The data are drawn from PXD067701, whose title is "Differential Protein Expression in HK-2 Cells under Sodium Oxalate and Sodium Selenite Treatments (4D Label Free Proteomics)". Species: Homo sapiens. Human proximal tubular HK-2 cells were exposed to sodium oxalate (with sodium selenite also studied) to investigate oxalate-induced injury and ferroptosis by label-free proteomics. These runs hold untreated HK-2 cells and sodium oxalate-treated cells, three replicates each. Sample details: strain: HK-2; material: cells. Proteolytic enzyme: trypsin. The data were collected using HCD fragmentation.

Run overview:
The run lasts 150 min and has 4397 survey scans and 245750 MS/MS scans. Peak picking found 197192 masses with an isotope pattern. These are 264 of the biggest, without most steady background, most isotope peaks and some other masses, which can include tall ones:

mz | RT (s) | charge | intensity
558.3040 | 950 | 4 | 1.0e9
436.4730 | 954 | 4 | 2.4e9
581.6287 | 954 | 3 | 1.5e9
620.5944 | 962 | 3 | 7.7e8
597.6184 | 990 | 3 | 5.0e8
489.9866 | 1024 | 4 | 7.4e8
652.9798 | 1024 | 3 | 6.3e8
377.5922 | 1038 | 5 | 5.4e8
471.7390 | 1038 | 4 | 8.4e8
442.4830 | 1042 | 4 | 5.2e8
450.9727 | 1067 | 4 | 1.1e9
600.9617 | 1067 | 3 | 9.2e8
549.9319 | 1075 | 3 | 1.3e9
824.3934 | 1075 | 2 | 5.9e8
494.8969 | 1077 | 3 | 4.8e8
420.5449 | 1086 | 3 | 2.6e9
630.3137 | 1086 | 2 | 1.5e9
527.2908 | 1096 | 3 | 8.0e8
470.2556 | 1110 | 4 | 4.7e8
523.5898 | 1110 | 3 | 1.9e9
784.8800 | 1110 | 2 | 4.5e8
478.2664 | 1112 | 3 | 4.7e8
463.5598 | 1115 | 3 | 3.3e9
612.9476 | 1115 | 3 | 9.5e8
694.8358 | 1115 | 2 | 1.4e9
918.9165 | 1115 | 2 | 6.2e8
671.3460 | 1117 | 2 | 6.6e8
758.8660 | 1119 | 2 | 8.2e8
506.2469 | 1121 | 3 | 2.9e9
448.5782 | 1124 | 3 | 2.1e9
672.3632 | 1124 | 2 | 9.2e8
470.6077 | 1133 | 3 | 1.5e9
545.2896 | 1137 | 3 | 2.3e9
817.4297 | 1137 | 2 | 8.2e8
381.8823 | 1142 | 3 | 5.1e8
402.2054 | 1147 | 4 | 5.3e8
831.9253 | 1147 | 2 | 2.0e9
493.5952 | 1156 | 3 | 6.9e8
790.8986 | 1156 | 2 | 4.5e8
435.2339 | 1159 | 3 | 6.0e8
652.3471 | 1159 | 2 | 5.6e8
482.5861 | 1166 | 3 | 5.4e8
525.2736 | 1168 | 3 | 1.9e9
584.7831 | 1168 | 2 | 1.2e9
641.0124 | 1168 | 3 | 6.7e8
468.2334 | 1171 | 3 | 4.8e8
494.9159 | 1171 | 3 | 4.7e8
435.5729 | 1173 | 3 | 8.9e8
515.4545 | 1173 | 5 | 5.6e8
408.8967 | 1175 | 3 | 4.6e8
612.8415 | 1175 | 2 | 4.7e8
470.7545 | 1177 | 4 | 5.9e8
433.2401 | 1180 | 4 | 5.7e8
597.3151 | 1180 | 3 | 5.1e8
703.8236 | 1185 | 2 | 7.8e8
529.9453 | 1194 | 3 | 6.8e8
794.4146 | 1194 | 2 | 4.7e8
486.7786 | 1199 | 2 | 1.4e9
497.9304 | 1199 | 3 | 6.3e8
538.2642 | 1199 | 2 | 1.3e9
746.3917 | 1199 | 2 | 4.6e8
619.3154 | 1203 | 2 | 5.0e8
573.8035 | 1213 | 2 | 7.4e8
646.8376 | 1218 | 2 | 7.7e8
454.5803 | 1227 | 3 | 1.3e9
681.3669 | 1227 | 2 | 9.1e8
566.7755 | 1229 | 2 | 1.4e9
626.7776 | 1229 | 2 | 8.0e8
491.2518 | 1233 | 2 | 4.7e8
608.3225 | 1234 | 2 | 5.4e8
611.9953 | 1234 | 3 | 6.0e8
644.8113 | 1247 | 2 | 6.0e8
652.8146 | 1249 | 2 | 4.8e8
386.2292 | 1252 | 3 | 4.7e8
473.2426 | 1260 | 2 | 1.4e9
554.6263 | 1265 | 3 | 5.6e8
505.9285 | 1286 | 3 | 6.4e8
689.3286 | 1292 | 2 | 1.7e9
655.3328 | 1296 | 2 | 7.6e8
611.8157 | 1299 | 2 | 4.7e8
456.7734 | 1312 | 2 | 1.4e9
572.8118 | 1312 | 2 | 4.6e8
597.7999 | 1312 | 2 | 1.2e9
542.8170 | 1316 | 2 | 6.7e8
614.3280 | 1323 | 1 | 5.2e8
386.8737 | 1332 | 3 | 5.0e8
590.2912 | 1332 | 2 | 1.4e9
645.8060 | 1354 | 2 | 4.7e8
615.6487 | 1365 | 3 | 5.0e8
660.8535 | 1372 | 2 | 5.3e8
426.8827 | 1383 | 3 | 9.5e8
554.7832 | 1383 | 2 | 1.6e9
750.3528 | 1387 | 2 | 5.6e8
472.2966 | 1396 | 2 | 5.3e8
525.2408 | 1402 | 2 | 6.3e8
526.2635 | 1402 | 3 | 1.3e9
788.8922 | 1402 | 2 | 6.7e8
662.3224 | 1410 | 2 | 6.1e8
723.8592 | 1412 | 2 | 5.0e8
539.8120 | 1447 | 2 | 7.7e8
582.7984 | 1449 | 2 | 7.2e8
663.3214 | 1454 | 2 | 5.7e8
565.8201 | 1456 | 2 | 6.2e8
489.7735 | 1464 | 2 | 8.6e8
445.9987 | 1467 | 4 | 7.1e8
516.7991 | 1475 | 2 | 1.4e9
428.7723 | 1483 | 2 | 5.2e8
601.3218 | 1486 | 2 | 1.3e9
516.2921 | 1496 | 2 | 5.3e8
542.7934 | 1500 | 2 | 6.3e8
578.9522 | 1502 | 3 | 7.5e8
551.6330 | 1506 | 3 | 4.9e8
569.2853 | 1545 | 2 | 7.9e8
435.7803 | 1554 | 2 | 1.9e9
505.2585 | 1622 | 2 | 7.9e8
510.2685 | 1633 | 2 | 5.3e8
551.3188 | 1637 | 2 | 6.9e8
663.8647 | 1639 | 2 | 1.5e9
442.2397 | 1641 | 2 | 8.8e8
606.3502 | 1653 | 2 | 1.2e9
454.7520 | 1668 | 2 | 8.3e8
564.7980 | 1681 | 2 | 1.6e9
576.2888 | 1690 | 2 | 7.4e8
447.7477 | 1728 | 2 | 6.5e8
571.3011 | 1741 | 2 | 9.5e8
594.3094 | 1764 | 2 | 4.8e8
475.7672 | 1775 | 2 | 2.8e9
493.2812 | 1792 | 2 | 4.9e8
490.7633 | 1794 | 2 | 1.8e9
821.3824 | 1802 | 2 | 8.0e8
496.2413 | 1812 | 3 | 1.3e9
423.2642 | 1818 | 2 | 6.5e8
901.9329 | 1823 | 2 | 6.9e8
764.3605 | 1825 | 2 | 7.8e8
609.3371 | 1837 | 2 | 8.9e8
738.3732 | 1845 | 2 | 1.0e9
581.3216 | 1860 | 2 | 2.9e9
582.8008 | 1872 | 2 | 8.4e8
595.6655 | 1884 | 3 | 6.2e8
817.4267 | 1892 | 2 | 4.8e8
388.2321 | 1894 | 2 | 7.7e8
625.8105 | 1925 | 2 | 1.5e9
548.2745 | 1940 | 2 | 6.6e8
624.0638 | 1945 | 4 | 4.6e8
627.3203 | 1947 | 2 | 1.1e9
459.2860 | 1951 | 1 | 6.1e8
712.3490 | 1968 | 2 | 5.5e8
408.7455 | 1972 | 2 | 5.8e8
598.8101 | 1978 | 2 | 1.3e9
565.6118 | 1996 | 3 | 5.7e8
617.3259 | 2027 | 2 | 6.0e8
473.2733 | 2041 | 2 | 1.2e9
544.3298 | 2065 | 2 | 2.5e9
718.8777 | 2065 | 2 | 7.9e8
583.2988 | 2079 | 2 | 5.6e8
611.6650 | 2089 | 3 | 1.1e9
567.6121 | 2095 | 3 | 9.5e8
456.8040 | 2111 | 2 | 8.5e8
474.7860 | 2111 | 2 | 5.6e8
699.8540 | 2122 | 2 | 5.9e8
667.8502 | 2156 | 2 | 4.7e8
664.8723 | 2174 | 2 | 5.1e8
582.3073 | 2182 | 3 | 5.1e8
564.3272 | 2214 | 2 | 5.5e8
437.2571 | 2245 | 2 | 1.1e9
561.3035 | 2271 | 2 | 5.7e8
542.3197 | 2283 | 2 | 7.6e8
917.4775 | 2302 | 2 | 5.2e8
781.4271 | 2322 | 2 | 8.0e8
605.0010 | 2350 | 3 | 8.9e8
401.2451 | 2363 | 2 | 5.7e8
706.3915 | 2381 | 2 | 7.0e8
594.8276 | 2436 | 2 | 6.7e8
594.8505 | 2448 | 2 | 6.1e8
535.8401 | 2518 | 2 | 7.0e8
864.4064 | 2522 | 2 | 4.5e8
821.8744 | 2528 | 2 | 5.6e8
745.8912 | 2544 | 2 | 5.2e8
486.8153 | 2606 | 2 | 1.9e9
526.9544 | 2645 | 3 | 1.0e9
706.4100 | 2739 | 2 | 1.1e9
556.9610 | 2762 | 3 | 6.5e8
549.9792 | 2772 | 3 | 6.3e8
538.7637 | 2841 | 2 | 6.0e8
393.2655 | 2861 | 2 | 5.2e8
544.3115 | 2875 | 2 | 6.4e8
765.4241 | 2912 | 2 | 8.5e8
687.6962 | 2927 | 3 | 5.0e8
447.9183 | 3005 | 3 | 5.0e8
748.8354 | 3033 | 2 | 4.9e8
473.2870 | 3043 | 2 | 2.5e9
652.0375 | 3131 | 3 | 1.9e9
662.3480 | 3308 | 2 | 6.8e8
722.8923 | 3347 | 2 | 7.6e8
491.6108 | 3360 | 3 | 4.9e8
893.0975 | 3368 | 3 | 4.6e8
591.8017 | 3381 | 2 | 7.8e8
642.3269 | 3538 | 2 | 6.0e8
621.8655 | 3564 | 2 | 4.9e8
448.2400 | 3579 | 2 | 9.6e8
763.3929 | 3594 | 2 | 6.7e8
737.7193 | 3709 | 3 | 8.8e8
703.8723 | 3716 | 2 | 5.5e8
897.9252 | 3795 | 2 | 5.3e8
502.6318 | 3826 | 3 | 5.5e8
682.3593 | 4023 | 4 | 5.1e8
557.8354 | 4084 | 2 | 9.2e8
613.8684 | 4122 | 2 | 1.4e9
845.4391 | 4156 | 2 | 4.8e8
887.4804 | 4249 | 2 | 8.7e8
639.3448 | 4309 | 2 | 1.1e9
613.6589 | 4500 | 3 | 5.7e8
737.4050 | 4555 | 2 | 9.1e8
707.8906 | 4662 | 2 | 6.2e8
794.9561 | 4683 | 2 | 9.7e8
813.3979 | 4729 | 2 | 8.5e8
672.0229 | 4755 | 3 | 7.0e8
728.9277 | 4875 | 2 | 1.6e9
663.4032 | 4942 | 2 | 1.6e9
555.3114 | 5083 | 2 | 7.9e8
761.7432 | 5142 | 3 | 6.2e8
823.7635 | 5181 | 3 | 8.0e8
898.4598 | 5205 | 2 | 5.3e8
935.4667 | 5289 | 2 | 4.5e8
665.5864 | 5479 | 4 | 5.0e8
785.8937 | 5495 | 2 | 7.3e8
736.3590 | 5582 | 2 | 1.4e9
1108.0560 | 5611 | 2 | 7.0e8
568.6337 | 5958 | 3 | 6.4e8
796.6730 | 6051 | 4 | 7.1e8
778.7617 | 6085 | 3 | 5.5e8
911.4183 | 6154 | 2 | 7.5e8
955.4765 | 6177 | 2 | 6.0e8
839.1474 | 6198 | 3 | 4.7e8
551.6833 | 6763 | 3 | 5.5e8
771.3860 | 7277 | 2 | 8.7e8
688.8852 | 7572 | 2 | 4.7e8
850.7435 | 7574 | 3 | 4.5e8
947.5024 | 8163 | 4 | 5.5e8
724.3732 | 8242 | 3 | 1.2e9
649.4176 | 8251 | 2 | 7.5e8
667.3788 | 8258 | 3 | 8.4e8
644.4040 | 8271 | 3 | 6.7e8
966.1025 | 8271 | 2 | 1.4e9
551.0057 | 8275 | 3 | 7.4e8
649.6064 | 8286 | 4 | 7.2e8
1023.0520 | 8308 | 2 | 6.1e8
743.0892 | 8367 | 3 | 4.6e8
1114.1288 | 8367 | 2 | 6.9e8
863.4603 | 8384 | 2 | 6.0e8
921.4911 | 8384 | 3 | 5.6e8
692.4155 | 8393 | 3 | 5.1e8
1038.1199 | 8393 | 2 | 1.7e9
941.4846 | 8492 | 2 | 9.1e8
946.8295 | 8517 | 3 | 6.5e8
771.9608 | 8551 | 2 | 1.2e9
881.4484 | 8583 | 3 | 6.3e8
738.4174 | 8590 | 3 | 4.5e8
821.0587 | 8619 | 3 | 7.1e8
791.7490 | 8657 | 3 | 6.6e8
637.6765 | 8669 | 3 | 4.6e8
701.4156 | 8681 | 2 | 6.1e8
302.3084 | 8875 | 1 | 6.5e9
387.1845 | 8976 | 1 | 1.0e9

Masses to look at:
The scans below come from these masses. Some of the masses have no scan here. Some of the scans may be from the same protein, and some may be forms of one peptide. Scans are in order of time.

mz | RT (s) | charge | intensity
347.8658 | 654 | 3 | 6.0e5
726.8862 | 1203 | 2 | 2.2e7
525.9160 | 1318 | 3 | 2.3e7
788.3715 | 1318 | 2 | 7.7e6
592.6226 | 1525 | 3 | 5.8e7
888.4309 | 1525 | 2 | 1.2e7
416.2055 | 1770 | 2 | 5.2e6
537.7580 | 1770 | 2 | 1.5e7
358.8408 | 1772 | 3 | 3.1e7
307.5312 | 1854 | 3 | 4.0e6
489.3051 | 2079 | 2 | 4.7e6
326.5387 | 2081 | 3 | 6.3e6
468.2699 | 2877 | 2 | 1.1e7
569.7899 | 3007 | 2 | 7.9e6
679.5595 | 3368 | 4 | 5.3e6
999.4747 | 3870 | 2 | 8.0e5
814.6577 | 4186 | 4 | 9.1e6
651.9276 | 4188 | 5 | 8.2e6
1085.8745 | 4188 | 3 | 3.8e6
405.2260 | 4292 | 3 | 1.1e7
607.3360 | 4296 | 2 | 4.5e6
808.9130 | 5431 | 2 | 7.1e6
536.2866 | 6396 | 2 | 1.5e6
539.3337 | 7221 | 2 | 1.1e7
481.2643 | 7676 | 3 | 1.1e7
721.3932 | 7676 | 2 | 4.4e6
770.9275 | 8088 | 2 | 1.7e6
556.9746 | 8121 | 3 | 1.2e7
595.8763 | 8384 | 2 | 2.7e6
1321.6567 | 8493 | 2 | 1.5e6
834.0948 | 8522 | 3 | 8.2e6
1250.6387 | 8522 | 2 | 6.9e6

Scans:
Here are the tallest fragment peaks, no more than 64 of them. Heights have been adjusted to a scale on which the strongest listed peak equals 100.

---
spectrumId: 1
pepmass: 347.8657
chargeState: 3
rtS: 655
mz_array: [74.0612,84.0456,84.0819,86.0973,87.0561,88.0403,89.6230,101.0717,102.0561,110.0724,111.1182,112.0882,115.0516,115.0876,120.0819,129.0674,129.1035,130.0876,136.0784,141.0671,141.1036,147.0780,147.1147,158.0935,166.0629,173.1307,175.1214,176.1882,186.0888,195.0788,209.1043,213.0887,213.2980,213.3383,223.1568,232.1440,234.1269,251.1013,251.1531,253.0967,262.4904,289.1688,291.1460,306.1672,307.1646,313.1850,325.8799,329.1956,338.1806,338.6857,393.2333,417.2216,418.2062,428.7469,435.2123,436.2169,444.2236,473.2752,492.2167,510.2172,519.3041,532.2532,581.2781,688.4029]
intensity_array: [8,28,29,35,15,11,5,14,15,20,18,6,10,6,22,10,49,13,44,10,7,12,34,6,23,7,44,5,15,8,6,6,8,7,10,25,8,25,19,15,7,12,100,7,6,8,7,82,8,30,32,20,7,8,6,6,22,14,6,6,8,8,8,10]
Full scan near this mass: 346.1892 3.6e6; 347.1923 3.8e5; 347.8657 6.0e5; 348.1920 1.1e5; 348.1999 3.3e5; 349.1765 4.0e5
Ion assignments: [(147.1147, "y1"), (74.0612, "y1++"), (473.2752, "y5"), (688.4029, "y7"), (393.2333, "y8++"), (428.7469, "y9++"), (115.0516, "b2"), (186.0888, "b3"), (129.1035, "y1-H2O"), (130.0876, "y1-NH3"), (87.0561, "a2"), (158.0935, "a3"), (84.0819, "immonium K-NH3")]
Leading candidate: GGAAPSKPASAK
Confidence: 99%

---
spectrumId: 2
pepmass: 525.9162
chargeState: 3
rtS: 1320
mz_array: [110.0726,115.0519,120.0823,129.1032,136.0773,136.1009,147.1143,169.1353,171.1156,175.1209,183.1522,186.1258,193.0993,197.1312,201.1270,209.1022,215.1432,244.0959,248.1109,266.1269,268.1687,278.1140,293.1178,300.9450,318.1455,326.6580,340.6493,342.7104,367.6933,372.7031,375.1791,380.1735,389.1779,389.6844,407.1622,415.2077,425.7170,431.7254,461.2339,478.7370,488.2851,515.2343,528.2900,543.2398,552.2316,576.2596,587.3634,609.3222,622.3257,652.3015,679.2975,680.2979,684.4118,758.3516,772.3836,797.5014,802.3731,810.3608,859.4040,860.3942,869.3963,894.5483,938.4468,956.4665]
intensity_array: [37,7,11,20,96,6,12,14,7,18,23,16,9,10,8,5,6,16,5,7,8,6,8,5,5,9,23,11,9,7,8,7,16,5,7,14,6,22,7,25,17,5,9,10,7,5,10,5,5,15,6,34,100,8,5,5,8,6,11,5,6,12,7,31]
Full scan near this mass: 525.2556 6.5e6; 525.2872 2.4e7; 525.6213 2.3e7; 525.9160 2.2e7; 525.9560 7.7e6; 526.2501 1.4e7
Ion assignments: [(147.1143, "y1"), (415.2077, "y3"), (528.2900, "y4"), (758.3516, "y6"), (859.4040, "y7"), (956.4665, "y8"), (478.7370, "y8++"), (115.0519, "b2"), (278.1140, "b3"), (407.1622, "b4"), (129.1032, "y1-H2O"), (938.4468, "y8-H2O"), (110.0726, "immonium H"), (136.0773, "immonium Y")]
Leading candidate: GGYENVPTDDIHMK
Confidence: 99%

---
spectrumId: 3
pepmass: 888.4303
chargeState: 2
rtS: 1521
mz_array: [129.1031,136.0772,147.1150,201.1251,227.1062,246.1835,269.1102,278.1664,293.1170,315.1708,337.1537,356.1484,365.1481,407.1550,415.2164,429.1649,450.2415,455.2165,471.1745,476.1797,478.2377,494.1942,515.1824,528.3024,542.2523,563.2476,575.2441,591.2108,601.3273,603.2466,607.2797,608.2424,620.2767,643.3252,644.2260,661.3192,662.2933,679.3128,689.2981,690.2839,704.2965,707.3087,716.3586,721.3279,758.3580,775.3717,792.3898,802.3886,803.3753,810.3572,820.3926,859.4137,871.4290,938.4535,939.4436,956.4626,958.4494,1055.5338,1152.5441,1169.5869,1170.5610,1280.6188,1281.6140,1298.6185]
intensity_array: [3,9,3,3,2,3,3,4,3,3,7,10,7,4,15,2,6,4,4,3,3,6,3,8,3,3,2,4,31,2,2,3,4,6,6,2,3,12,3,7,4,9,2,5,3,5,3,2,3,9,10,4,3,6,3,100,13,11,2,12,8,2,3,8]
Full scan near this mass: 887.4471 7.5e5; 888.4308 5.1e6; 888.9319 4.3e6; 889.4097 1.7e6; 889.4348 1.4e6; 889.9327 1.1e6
Against scan 2, this peptide measures about 200.12 Da heavier. Shared peaks include scan 2's y1, y3, y4, y6, y7 and y8. Moved by the same mass: scan 2's b2 to 315.1708 (b4 here), b3 to 478.2377 (b5 here), b4 to 607.2797 (b6 here).
Ion assignments: [(147.1150, "y1"), (415.2164, "y3"), (528.3024, "y4"), (643.3252, "y5"), (758.3580, "y6"), (859.4137, "y7"), (956.4626, "y8"), (1055.5338, "y9"), (1169.5869, "y10"), (1298.6185, "y11"), (201.1251, "b2"), (315.1708, "b4"), (478.2377, "b5"), (607.2797, "b6"), (721.3279, "b7"), (820.3926, "b8"), (129.1031, "y1-H2O"), (938.4535, "y8-H2O"), (939.4436, "y8-NH3"), (1152.5441, "y10-NH3"), (1280.6188, "y11-H2O"), (704.2965, "b7-NH3"), (802.3886, "b8-H2O"), (803.3753, "b8-NH3"), (450.2415, "a5"), (269.1102, "internal HM"), (293.1170, "internal YE"), (365.1481, "internal SGGY"), (429.1649, "internal PTDD"), (542.2523, "internal PTDDI"), (679.3128, "internal PTDDIH"), (136.0772, "immonium Y"), (1281.6140, "y11-H2O iso1")]
Leading candidate: ISGGYENVPTDDIHMK
Confidence: 99%

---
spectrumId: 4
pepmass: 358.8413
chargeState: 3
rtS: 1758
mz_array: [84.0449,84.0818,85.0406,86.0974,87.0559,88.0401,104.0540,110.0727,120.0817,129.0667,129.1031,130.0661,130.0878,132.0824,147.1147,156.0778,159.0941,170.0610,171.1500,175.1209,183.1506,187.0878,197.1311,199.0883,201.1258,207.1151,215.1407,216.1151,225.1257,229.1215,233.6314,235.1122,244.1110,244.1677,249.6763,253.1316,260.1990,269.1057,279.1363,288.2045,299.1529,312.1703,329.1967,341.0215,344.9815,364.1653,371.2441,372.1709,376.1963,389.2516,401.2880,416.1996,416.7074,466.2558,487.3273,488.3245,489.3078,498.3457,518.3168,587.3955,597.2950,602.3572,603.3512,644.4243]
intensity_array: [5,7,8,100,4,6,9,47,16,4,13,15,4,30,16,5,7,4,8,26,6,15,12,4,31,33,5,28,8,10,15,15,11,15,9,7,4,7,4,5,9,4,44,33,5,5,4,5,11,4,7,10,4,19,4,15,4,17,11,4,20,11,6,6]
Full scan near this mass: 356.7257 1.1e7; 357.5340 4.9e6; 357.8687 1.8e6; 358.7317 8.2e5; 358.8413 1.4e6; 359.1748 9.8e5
Ion assignments: [(175.1209, "y1"), (329.1967, "y3"), (466.2558, "y4"), (233.6314, "y4++"), (597.2950, "y5"), (299.1529, "y5++"), (416.1996, "y7++"), (244.1110, "b2"), (312.1703, "y3-NH3"), (216.1151, "a2"), (104.0540, "immonium M"), (110.0727, "immonium H"), (120.0817, "immonium F"), (159.0941, "immonium W")]
Leading candidate: GWSFMHPGR
Confidence: 99%

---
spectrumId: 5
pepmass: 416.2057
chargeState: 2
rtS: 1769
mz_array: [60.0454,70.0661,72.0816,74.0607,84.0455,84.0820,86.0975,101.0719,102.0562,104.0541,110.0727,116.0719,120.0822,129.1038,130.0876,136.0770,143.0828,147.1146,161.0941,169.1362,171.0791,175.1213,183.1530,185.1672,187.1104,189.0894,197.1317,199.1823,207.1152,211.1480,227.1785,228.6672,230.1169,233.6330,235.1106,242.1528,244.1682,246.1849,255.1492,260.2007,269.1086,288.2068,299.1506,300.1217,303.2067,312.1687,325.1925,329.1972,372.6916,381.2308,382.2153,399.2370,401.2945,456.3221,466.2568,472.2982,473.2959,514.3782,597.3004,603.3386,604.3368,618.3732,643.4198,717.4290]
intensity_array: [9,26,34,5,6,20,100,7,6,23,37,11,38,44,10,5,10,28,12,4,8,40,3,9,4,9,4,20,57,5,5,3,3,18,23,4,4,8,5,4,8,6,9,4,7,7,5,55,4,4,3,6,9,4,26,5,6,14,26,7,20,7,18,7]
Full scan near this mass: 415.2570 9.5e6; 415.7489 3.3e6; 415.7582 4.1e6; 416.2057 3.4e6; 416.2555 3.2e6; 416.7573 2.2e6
Relative to scan 4, this peptide measures about 243.11 Da lighter. The two peak together, so the shorter may have broken off the longer in the ion source. Recurring here: scan 4's y1, y3, y4, y4++, y5 and y5++.
Ion assignments: [(175.1213, "y1"), (329.1972, "y3"), (466.2568, "y4"), (233.6330, "y4++"), (597.3004, "y5"), (299.1506, "y5++"), (372.6916, "y6++"), (235.1106, "b2"), (312.1687, "y3-NH3"), (60.0454, "a1"), (207.1152, "a2"), (269.1086, "internal MH"), (70.0661, "immonium P"), (104.0541, "immonium M"), (110.0727, "immonium H"), (120.0822, "immonium F")]
Leading candidate: SFMHPGR
Confidence: 85%
Alternatives: something unlisted [15%]

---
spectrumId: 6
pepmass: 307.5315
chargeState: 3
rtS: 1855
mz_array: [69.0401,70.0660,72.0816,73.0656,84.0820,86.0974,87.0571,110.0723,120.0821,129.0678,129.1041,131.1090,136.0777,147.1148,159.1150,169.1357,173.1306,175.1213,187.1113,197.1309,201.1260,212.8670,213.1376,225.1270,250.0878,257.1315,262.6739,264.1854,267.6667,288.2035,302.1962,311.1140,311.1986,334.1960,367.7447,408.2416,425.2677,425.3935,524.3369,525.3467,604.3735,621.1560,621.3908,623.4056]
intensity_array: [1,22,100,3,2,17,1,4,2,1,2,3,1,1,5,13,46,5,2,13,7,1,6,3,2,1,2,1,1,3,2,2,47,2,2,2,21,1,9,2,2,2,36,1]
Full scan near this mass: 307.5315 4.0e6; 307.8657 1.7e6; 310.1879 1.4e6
Ion assignments: [(175.1213, "y1"), (288.2035, "y2"), (425.2677, "y3"), (213.1376, "y3++"), (524.3369, "y4"), (262.6739, "y4++"), (621.3908, "y5"), (311.1986, "y5++"), (367.7447, "y6++"), (187.1113, "b2"), (408.2416, "y3-NH3"), (159.1150, "a2"), (169.1357, "internal PV-CO"), (173.1306, "internal SL-CO"), (197.1309, "internal PV"), (201.1260, "internal SL"), (70.0660, "immonium P"), (72.0816, "immonium V"), (86.0974, "immonium L/I"), (110.0723, "immonium H")]
Leading candidate: VSLPVHLR
Confidence: 99%

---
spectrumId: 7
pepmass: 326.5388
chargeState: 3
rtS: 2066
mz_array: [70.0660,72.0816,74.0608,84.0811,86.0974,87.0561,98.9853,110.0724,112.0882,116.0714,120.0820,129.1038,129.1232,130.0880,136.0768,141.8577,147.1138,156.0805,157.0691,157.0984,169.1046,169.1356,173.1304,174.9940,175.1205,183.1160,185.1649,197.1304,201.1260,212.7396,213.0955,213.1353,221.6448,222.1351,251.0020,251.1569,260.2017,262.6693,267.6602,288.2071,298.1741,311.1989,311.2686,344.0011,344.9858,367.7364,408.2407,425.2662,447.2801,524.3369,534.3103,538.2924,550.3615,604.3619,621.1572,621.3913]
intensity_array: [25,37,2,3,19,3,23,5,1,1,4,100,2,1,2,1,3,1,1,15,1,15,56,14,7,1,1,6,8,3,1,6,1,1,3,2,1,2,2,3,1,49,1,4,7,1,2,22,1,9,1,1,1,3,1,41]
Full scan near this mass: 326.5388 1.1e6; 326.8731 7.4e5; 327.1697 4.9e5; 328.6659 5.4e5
Compared with scan 6, this peptide measures about 57.02 Da heavier. Shared peaks include scan 6's y2, y3, y3++, y4, y4++, y5, y5++ and y6++.
Ion assignments: [(175.1205, "y1"), (288.2071, "y2"), (425.2662, "y3"), (213.1353, "y3++"), (524.3369, "y4"), (262.6693, "y4++"), (621.3913, "y5"), (311.1989, "y5++"), (367.7364, "y6++"), (157.0984, "b2"), (408.2407, "y3-NH3"), (604.3619, "y5-NH3"), (129.1038, "a2"), (169.1356, "internal PV-CO"), (173.1304, "internal SL-CO"), (183.1160, "internal SL-H2O"), (197.1304, "internal PV"), (201.1260, "internal SL"), (70.0660, "immonium P"), (72.0816, "immonium V"), (86.0974, "immonium L/I"), (110.0724, "immonium H"), (112.0882, "immonium R-NH3")]
Leading candidate: GVSLPVHLR
Confidence: 99%

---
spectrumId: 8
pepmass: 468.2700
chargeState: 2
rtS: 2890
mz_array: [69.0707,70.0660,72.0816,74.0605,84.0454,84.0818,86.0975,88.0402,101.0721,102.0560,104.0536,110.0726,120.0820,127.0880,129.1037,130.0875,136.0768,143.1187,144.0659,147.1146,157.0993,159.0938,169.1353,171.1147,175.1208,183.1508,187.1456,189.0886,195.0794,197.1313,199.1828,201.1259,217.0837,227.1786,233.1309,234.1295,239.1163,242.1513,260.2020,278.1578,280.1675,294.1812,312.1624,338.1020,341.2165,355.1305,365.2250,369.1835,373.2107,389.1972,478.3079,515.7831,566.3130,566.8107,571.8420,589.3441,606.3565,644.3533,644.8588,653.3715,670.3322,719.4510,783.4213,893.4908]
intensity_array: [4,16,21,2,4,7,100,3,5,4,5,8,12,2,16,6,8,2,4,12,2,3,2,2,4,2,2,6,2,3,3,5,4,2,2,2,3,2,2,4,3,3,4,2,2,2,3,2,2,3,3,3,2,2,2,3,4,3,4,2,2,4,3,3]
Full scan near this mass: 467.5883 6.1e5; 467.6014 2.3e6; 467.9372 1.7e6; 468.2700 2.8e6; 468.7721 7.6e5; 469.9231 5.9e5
Ion assignments: [(147.1146, "y1"), (294.1812, "y2"), (365.2250, "y3"), (478.3079, "y4"), (606.3565, "y5"), (719.4510, "y6"), (217.0837, "b2"), (129.1037, "y1-H2O"), (130.0875, "y1-NH3"), (589.3441, "y5-NH3"), (312.1624, "b3-H2O"), (88.0402, "a1"), (189.0886, "a2"), (242.1513, "internal IQ"), (74.0605, "immonium T"), (84.0454, "immonium Q-NH3"), (84.0818, "immonium K-NH3"), (86.0975, "immonium L/I"), (101.0721, "immonium Q"), (120.0820, "immonium F")]
Leading candidate: DTIQLAFK
Confidence: 90%

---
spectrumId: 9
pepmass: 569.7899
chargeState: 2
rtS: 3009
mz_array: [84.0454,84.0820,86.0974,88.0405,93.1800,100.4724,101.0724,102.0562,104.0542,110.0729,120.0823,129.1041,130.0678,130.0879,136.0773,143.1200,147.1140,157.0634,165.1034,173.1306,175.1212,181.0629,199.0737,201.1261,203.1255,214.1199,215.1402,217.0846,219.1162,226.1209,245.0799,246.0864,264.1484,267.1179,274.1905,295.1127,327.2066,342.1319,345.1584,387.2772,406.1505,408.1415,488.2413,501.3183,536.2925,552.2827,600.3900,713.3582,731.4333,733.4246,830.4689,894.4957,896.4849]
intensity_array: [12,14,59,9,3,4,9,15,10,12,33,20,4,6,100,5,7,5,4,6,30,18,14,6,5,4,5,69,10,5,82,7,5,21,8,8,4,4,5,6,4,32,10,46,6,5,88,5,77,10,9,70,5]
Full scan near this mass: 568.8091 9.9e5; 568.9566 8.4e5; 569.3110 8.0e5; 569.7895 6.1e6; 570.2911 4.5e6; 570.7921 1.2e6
Ion assignments: [(175.1212, "y1"), (274.1905, "y2"), (387.2772, "y3"), (501.3183, "y4"), (600.3900, "y5"), (731.4333, "y6"), (894.4957, "y7"), (245.0799, "b2"), (408.1415, "b3"), (88.0405, "a1"), (217.0846, "a2"), (214.1199, "internal VN"), (267.1179, "internal YM-CO"), (295.1127, "internal YM"), (327.2066, "internal VNL"), (84.0454, "immonium E-H2O"), (86.0974, "immonium L/I"), (102.0562, "immonium E"), (104.0542, "immonium M"), (136.0773, "immonium Y")]
Leading candidate: DEYMVNLVR
Confidence: 99%

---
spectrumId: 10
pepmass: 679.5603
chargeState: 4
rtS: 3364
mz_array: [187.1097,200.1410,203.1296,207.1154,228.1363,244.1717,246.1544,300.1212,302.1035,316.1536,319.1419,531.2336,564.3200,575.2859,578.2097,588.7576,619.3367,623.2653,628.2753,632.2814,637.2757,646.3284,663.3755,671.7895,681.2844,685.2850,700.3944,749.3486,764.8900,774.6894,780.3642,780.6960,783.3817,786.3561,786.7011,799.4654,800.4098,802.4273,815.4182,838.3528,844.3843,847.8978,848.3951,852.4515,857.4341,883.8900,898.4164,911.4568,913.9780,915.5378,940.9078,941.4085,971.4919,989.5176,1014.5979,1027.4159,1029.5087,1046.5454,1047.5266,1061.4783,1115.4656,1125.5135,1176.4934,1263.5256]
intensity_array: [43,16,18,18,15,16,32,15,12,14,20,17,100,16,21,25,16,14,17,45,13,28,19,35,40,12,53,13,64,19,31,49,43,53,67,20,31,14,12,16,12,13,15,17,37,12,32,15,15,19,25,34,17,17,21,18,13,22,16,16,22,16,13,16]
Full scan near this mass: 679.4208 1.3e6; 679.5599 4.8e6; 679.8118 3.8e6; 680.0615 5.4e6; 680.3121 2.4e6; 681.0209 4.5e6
Ion assignments: no assignments
Leading candidate: none found

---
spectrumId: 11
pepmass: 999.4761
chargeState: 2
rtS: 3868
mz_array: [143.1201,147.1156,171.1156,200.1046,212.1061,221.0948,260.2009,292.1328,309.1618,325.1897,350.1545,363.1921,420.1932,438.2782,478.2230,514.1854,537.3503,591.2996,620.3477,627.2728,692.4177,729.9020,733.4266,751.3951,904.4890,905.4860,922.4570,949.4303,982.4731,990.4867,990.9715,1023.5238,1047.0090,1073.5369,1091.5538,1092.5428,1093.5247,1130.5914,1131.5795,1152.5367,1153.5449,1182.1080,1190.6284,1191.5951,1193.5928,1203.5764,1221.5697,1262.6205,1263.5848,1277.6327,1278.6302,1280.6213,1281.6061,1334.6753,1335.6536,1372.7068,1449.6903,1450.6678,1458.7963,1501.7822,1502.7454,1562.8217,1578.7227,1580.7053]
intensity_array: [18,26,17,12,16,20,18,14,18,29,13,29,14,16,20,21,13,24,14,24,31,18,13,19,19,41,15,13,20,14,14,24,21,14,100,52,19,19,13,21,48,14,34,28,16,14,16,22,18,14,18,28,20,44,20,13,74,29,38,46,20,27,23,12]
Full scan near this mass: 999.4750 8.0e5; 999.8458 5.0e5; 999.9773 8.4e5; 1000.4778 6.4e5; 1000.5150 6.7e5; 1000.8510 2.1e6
Ion assignments: [(147.1156, "y1"), (260.2009, "y2"), (620.3477, "y5"), (733.4266, "y6"), (905.4860, "y8"), (1091.5538, "y10"), (1190.6284, "y11"), (1277.6327, "y12"), (1334.6753, "y13"), (1449.6903, "y14"), (1578.7227, "y15"), (221.0948, "b2"), (292.1328, "b3"), (420.1932, "b4"), (1073.5369, "y10-H2O"), (990.9715, "prec-NH3++"), (1278.6302, "y12 iso1")]
Leading candidate: YGAQEDGSVGEGDLSC[Carbamidomethyl]ILK
Confidence: 99%

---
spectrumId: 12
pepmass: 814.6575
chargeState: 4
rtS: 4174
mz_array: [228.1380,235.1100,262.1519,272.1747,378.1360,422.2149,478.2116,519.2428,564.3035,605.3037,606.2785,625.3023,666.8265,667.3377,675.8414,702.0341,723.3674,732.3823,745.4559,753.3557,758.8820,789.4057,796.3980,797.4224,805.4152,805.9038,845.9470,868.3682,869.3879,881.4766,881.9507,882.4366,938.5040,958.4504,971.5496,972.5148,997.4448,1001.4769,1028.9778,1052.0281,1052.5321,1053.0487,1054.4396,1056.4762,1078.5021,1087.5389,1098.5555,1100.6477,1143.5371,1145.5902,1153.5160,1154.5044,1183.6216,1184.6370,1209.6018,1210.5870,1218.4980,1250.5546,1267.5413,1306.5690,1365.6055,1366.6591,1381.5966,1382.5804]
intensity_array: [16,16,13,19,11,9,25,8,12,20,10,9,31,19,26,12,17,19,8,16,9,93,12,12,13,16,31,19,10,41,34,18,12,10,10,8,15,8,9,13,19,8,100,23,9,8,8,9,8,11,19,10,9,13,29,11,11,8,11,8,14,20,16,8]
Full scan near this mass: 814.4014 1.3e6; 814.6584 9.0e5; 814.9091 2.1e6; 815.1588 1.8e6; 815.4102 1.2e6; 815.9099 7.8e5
Ion assignments: [(478.2116, "y5"), (606.2785, "y6"), (753.3557, "y7"), (868.3682, "y8"), (1054.4396, "y10"), (1153.5160, "y11"), (1267.5413, "y12"), (1381.5966, "y13"), (422.2149, "b7++"), (1001.4769, "b9"), (625.3023, "b11++"), (675.8414, "b12++"), (732.3823, "b13++"), (789.4057, "b14++"), (845.9470, "b15++"), (564.3035, "b15+++"), (881.4766, "b16++"), (1052.0281, "b19++"), (666.8265, "b12-H2O++"), (667.3377, "b12-NH3++"), (723.3674, "b13-H2O++"), (228.1380, "internal IN"), (1052.5321, "b19++ iso1")]
Leading candidate: SLRPHHDASTFTINIALNNVGEDFQGGGC[Carbamidomethyl]K
Confidence: 90%

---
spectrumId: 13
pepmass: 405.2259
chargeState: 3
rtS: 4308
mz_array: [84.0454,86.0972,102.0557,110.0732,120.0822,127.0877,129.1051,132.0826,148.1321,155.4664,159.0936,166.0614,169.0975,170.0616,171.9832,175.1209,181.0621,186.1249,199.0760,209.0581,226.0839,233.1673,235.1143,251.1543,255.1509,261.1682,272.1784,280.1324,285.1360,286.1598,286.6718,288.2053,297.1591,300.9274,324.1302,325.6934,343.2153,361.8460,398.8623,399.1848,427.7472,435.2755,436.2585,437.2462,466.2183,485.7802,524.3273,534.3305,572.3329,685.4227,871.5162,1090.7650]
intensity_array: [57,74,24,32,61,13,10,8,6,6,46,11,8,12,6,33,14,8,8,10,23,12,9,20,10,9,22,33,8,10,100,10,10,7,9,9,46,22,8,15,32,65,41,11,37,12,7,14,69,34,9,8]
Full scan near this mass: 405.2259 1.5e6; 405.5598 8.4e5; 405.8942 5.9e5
Ion assignments: [(175.1209, "y1"), (288.2053, "y2"), (435.2755, "y3"), (572.3329, "y4"), (286.6718, "y4++"), (685.4227, "y5"), (343.2153, "y5++"), (871.5162, "y6"), (436.2585, "y6++"), (427.7472, "y6-NH3++"), (226.0839, "b2-H2O"), (102.0557, "a1"), (251.1543, "internal LH"), (285.1360, "internal HF"), (286.1598, "internal VW"), (84.0454, "immonium E-H2O"), (86.0972, "immonium L/I"), (110.0732, "immonium H"), (120.0822, "immonium F"), (159.0936, "immonium W")]
Leading candidate: ENVWLHFIR
Confidence: 99%

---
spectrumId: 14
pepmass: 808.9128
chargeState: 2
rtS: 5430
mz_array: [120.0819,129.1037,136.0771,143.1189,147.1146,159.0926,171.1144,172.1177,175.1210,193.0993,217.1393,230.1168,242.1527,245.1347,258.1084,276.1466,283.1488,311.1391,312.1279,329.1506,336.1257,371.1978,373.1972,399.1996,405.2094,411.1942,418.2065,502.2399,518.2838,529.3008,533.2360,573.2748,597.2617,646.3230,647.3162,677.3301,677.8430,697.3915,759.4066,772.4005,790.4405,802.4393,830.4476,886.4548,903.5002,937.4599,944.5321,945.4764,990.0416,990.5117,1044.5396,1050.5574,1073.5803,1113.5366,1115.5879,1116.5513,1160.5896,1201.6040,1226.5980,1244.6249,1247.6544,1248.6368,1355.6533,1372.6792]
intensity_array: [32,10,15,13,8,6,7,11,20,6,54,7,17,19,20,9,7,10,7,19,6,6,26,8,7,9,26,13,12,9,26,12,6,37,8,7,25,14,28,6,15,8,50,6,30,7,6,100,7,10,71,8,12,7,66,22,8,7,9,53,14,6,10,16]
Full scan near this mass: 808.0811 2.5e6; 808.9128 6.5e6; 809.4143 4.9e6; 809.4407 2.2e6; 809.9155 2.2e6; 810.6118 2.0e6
Ion assignments: no assignments
Leading candidate: unassigned

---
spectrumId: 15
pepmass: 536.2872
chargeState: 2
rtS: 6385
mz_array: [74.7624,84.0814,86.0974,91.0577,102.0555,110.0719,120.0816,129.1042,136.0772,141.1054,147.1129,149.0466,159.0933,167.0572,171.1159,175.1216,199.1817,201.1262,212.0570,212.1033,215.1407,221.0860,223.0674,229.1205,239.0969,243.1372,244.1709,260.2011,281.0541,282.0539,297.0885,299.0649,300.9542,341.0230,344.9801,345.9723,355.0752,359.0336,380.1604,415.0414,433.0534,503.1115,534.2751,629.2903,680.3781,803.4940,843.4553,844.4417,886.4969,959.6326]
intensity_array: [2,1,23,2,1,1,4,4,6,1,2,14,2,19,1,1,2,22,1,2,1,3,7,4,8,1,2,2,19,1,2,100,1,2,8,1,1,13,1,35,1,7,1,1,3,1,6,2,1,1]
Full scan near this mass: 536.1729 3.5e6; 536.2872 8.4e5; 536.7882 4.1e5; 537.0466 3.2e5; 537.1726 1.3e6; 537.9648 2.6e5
Ion assignments: [(147.1129, "y1"), (260.2011, "y2"), (680.3781, "y5"), (843.4553, "y6"), (229.1205, "b2"), (129.1042, "y1-H2O"), (201.1262, "a2"), (534.2751, "internal SFWL"), (84.0814, "immonium K-NH3"), (86.0974, "immonium L/I"), (120.0816, "immonium F"), (136.0772, "immonium Y"), (159.0933, "immonium W")]
Leading candidate: DIYSFWLK
Confidence: 45%
Alternatives: something unlisted [55%]

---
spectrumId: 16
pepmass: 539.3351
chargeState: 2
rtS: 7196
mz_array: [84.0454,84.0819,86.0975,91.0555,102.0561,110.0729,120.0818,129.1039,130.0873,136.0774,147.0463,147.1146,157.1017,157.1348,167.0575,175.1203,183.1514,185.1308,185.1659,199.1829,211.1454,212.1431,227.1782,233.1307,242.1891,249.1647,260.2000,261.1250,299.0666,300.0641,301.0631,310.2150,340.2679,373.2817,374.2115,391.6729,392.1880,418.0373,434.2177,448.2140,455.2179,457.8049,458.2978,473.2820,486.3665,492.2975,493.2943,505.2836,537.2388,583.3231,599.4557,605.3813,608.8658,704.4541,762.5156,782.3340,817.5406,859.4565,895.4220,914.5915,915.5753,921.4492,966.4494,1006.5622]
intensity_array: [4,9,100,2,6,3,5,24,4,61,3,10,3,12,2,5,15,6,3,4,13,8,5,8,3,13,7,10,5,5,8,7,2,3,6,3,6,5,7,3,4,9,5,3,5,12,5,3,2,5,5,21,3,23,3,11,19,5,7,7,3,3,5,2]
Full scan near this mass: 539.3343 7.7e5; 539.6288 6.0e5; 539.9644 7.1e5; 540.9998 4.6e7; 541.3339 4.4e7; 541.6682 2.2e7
Ion assignments: [(175.1203, "y1"), (492.2975, "y4"), (605.3813, "y5"), (704.4541, "y6"), (817.5406, "y7"), (914.5915, "y8"), (457.8049, "y8++"), (261.1250, "b2"), (374.2115, "b3"), (473.2820, "b4"), (233.1307, "a2"), (183.1514, "internal PL-CO"), (211.1454, "internal PL"), (310.2150, "internal PLV"), (86.0975, "immonium L/I"), (120.0818, "immonium F"), (136.0774, "immonium Y")]
Leading candidate: YPLVLGFLR
Confidence: 99%

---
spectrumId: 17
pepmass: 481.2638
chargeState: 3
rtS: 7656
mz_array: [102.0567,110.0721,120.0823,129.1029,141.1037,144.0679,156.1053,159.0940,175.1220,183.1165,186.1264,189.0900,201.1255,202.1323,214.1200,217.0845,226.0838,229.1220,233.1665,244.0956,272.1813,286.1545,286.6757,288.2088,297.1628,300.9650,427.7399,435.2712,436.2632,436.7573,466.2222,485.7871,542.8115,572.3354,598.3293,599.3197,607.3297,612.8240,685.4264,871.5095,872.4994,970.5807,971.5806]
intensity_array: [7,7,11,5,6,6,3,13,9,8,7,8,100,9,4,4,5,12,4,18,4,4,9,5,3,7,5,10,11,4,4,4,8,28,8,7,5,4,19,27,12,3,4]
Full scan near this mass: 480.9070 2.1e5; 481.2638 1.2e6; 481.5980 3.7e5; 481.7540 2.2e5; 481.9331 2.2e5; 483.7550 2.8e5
Compared with scan 13, this peptide measures about 228.11 Da heavier. Recurring here: scan 13's y1, y2, y3, y4, y4++, y5, y6 and y6++.
Ion assignments: [(175.1220, "y1"), (288.2088, "y2"), (435.2712, "y3"), (572.3354, "y4"), (286.6757, "y4++"), (685.4264, "y5"), (871.5095, "y6"), (436.2632, "y6++"), (970.5807, "y7"), (485.7871, "y7++"), (542.8115, "y8++"), (607.3297, "y9++"), (229.1220, "b2"), (427.7399, "y6-NH3++"), (598.3293, "y9-H2O++"), (201.1255, "a2"), (186.1264, "internal NV-CO"), (214.1200, "internal NV"), (226.0838, "internal EN-H2O"), (244.0956, "internal EN"), (102.0567, "immonium E"), (110.0721, "immonium H"), (120.0823, "immonium F"), (159.0940, "immonium W")]
Leading candidate: DLENVWLHFIR
Confidence: 99%

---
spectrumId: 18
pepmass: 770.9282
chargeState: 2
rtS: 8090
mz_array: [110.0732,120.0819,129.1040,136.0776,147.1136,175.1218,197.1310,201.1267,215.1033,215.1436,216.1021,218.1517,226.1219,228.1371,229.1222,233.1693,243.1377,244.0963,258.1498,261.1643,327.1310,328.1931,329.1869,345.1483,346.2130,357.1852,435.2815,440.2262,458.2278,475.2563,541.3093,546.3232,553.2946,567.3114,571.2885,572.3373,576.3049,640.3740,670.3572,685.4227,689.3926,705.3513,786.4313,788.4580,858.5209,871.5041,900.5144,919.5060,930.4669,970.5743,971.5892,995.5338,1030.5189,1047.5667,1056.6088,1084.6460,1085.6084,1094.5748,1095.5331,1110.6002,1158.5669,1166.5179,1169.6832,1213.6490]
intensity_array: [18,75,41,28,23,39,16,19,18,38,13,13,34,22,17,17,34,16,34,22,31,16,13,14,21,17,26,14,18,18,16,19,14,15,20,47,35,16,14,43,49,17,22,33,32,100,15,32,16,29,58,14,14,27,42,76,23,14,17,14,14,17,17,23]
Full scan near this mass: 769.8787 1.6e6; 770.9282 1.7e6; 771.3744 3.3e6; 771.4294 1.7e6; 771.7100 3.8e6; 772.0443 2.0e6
Relative to scan 17, this peptide measures about 99.07 Da heavier. Recurring here: that scan's y1, y3, y4, y5, y6 and y7. Shifted by that mass: that scan's b2 to 328.1931 (b3 here).
Ion assignments: [(175.1218, "y1"), (435.2815, "y3"), (572.3373, "y4"), (685.4227, "y5"), (871.5041, "y6"), (970.5743, "y7"), (1213.6490, "y9"), (215.1033, "b2"), (328.1931, "b3"), (670.3572, "b6"), (110.0732, "immonium H"), (120.0819, "immonium F")]
Leading candidate: VDLENVWLHFIR
Confidence: 99%

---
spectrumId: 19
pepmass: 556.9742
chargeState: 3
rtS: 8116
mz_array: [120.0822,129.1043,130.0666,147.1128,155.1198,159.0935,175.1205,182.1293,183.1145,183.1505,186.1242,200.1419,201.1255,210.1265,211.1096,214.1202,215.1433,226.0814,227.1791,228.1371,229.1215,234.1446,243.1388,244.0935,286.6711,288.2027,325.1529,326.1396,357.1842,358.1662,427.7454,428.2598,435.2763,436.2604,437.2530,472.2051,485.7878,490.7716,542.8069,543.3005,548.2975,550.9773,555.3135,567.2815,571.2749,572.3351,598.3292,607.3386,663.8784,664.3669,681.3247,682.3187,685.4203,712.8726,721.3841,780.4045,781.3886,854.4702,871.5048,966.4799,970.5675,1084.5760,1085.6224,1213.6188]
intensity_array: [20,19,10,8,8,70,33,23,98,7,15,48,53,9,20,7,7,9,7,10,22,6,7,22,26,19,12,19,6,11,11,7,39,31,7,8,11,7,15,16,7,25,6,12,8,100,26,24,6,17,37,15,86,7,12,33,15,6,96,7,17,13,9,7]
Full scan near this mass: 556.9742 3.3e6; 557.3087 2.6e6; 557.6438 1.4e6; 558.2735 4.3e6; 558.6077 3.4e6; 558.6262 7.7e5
Against scan 18, this peptide measures about 128.06 Da heavier. The peaks in common include that scan's y1, y3, y4, y5, y6 and y7.
Ion assignments: [(175.1205, "y1"), (288.2027, "y2"), (435.2763, "y3"), (572.3351, "y4"), (286.6711, "y4++"), (685.4203, "y5"), (871.5048, "y6"), (436.2604, "y6++"), (970.5675, "y7"), (485.7878, "y7++"), (542.8069, "y8++"), (607.3386, "y9++"), (663.8784, "y10++"), (721.3841, "y11++"), (228.1371, "b2"), (555.3135, "y4-NH3"), (854.4702, "y6-NH3"), (427.7454, "y6-NH3++"), (598.3292, "y9-H2O++"), (712.8726, "y11-NH3++"), (210.1265, "b2-H2O"), (211.1096, "b2-NH3"), (325.1529, "b3-H2O"), (326.1396, "b3-NH3"), (567.2815, "b5-H2O"), (681.3247, "b6-H2O"), (682.3187, "b6-NH3"), (780.4045, "b7-H2O"), (781.3886, "b7-NH3"), (966.4799, "b8-H2O"), (200.1419, "a2"), (550.9773, "prec-H2O+++"), (186.1242, "internal NV-CO"), (201.1255, "internal DL-CO"), (214.1202, "internal NV"), (229.1215, "internal DL"), (244.0935, "internal EN"), (358.1662, "internal DLE"), (472.2051, "internal DLEN"), (120.0822, "immonium F"), (159.0935, "immonium W")]
Leading candidate: QVDLENVWLHFIR
Confidence: 99%

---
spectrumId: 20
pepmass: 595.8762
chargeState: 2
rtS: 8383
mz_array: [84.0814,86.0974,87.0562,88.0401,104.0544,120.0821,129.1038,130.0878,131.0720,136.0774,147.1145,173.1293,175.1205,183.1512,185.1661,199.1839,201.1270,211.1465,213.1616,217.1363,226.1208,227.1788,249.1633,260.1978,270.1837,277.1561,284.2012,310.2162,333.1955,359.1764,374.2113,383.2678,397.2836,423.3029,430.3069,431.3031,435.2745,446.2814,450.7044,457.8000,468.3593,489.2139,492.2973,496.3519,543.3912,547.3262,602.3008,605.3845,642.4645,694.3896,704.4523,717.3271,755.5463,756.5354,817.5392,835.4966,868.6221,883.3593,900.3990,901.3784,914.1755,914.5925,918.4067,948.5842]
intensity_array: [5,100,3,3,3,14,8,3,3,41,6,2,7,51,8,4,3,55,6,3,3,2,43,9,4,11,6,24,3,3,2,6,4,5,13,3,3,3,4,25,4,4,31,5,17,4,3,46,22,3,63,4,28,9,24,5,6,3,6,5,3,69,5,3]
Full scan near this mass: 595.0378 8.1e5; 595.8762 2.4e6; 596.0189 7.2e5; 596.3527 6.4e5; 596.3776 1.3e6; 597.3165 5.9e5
Compared with scan 16, this peptide measures about 113.08 Da heavier. Shared peaks include that scan's y1, y4, y5, y6, y7, y8 and y8++. Moved by the same mass: scan 16's b2 to 374.2113 (b3 here).
Ion assignments: [(175.1205, "y1"), (435.2745, "y3"), (492.2973, "y4"), (605.3845, "y5"), (704.4523, "y6"), (817.5392, "y7"), (914.5925, "y8"), (457.8000, "y8++"), (277.1561, "b2"), (374.2113, "b3"), (249.1633, "a2"), (183.1512, "internal PL-CO"), (185.1661, "internal LV-CO"), (211.1465, "internal PL"), (213.1616, "internal LV"), (270.1837, "internal VLG"), (310.2162, "internal PLV"), (383.2678, "internal LVLG"), (423.3029, "internal PLVL"), (86.0974, "immonium L/I"), (120.0821, "immonium F"), (136.0774, "immonium Y")]
Leading candidate: LYPLVLGFLR
Confidence: 99%

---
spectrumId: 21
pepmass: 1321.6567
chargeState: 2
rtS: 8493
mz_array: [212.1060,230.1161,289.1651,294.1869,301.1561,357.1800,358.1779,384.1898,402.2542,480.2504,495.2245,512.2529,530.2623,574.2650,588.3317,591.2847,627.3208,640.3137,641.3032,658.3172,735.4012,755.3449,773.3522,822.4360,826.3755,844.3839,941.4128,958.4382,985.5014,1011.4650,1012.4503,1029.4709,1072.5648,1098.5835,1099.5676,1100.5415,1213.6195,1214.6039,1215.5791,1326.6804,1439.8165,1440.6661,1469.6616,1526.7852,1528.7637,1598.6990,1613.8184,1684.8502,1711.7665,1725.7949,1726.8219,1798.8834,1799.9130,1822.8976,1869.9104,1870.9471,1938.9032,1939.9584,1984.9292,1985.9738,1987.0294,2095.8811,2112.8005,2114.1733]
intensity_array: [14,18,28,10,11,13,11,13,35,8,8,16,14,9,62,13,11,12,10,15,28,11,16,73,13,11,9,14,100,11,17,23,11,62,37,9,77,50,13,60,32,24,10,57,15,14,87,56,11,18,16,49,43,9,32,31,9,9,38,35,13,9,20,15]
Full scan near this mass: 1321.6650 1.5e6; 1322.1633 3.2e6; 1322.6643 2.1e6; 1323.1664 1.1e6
Ion assignments: [(289.1651, "y2"), (402.2542, "y3"), (588.3317, "y4"), (735.4012, "y5"), (822.4360, "y6"), (985.5014, "y7"), (1098.5835, "y8"), (1213.6195, "y9"), (1326.6804, "y10"), (1526.7852, "y12"), (1613.8184, "y13"), (1684.8502, "y14"), (230.1161, "b3"), (301.1561, "b4"), (530.2623, "b6"), (658.3172, "b7"), (773.3522, "b8"), (844.3839, "b9"), (958.4382, "b10"), (1029.4709, "b11"), (212.1060, "b3-H2O"), (384.1898, "b5-H2O"), (512.2529, "b6-H2O"), (640.3137, "b7-H2O"), (641.3032, "b7-NH3"), (755.3449, "b8-H2O"), (826.3755, "b9-H2O"), (941.4128, "b10-NH3"), (1011.4650, "b11-H2O"), (1012.4503, "b11-NH3"), (358.1779, "internal TQQ")]
Leading candidate: ATGATQQDANASSLLDIYSFWLNR
Confidence: 90%

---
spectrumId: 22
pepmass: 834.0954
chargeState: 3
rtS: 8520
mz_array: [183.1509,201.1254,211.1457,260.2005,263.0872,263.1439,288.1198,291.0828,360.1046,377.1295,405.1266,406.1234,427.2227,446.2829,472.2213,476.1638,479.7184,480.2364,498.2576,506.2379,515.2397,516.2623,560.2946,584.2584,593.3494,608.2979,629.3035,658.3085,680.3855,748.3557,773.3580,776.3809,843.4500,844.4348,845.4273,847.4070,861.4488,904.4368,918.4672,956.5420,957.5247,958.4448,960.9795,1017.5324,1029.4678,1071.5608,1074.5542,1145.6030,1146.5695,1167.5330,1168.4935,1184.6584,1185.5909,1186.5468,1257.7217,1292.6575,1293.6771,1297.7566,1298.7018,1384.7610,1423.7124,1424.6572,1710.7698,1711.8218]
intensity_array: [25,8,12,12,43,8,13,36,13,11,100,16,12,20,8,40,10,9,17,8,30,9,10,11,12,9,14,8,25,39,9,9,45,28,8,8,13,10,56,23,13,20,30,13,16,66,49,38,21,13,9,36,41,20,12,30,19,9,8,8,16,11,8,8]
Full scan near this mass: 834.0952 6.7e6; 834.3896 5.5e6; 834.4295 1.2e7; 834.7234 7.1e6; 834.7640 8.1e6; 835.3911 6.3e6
Ion assignments: [(260.2005, "y2"), (446.2829, "y3"), (593.3494, "y4"), (680.3855, "y5"), (843.4500, "y6"), (956.5420, "y7"), (1071.5608, "y8"), (1184.6584, "y9"), (1297.7566, "y10"), (1384.7610, "y11"), (658.3085, "b7"), (773.3580, "b8"), (958.4448, "b10"), (1029.4678, "b11"), (584.2584, "internal YSFW")]
Leading candidate: ATGATQQDANASSLLDIYSFWLK
Confidence: 99%

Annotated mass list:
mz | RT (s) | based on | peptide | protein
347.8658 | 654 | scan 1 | GGAAPSKPASAK | NOLC1
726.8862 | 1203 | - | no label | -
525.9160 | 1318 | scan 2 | GGYENVPTDDIHMK | PLOD2
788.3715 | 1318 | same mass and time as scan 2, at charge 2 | GGYENVPTDDIHMK | PLOD2
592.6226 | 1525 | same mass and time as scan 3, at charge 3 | ISGGYENVPTDDIHMK | PLOD2
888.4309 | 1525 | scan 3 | ISGGYENVPTDDIHMK | PLOD2
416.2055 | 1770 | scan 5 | SFMHPGR | PLOD2
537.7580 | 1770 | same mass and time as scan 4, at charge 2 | GWSFMHPGR | PLOD2
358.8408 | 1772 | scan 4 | GWSFMHPGR | PLOD2
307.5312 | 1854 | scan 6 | VSLPVHLR | MRPL39
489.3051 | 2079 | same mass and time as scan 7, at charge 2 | GVSLPVHLR | MRPL39
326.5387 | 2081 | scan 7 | GVSLPVHLR | MRPL39
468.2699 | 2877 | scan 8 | DTIQLAFK | LPCAT1
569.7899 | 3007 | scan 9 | DEYMVNLVR | MRPL39
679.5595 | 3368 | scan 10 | no label | -
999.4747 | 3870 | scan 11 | YGAQEDGSVGEGDLSC[Carbamidomethyl]ILK | LPCAT1
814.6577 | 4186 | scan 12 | SLRPHHDASTFTINIALNNVGEDFQGGGC[Carbamidomethyl]K | PLOD2
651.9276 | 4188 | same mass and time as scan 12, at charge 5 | SLRPHHDASTFTINIALNNVGEDFQGGGC[Carbamidomethyl]K | PLOD2
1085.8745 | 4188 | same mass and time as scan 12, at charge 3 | SLRPHHDASTFTINIALNNVGEDFQGGGC[Carbamidomethyl]K | PLOD2
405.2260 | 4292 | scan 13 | ENVWLHFIR | PLOD2
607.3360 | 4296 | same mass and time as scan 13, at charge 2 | ENVWLHFIR | PLOD2
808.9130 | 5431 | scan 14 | no label | -
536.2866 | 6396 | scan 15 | DIYSFWLK (only a guess) | NOLC1, if the peptide is right
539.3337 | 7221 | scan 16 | YPLVLGFLR | NOLC1
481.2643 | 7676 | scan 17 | DLENVWLHFIR | PLOD2
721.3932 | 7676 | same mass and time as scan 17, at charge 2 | DLENVWLHFIR | PLOD2
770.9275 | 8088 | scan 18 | VDLENVWLHFIR | PLOD2
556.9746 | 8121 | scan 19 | QVDLENVWLHFIR | PLOD2
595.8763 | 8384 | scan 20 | LYPLVLGFLR | NOLC1
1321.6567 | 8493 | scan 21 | ATGATQQDANASSLLDIYSFWLNR | a variant or close relative of NOLC1
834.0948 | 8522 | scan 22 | ATGATQQDANASSLLDIYSFWLK | NOLC1
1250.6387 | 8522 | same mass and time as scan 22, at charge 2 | ATGATQQDANASSLLDIYSFWLK | NOLC1

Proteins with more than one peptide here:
- Scans 1, 16, 20, 21 and 22: 5 peptides of Nucleolar and coiled-body phosphoprotein 1 (NOLC1, Q14978) or of its close relatives. Scan 15 may belong here too.
- Scans 2, 3, 4, 5, 12, 13, 17, 18 and 19: 9 peptides of Procollagen-lysine,2-oxoglutarate 5-dioxygenase 2 (PLOD2, O00469). These scans cover residues 599-627, 662-691 and 705-713 of its 737 residues.
- Scans 6, 7 and 9: 3 peptides of Large ribosomal subunit protein mL39 (MRPL39, Q9NYK5). These scans cover residues 160-168 and 299-307 of its 338 residues.
- Scans 8 and 11: 2 peptides of Lysophosphatidylcholine acyltransferase 1 (LPCAT1, Q8NF37). These scans cover residues 419-426 and 428-446 of its 534 residues.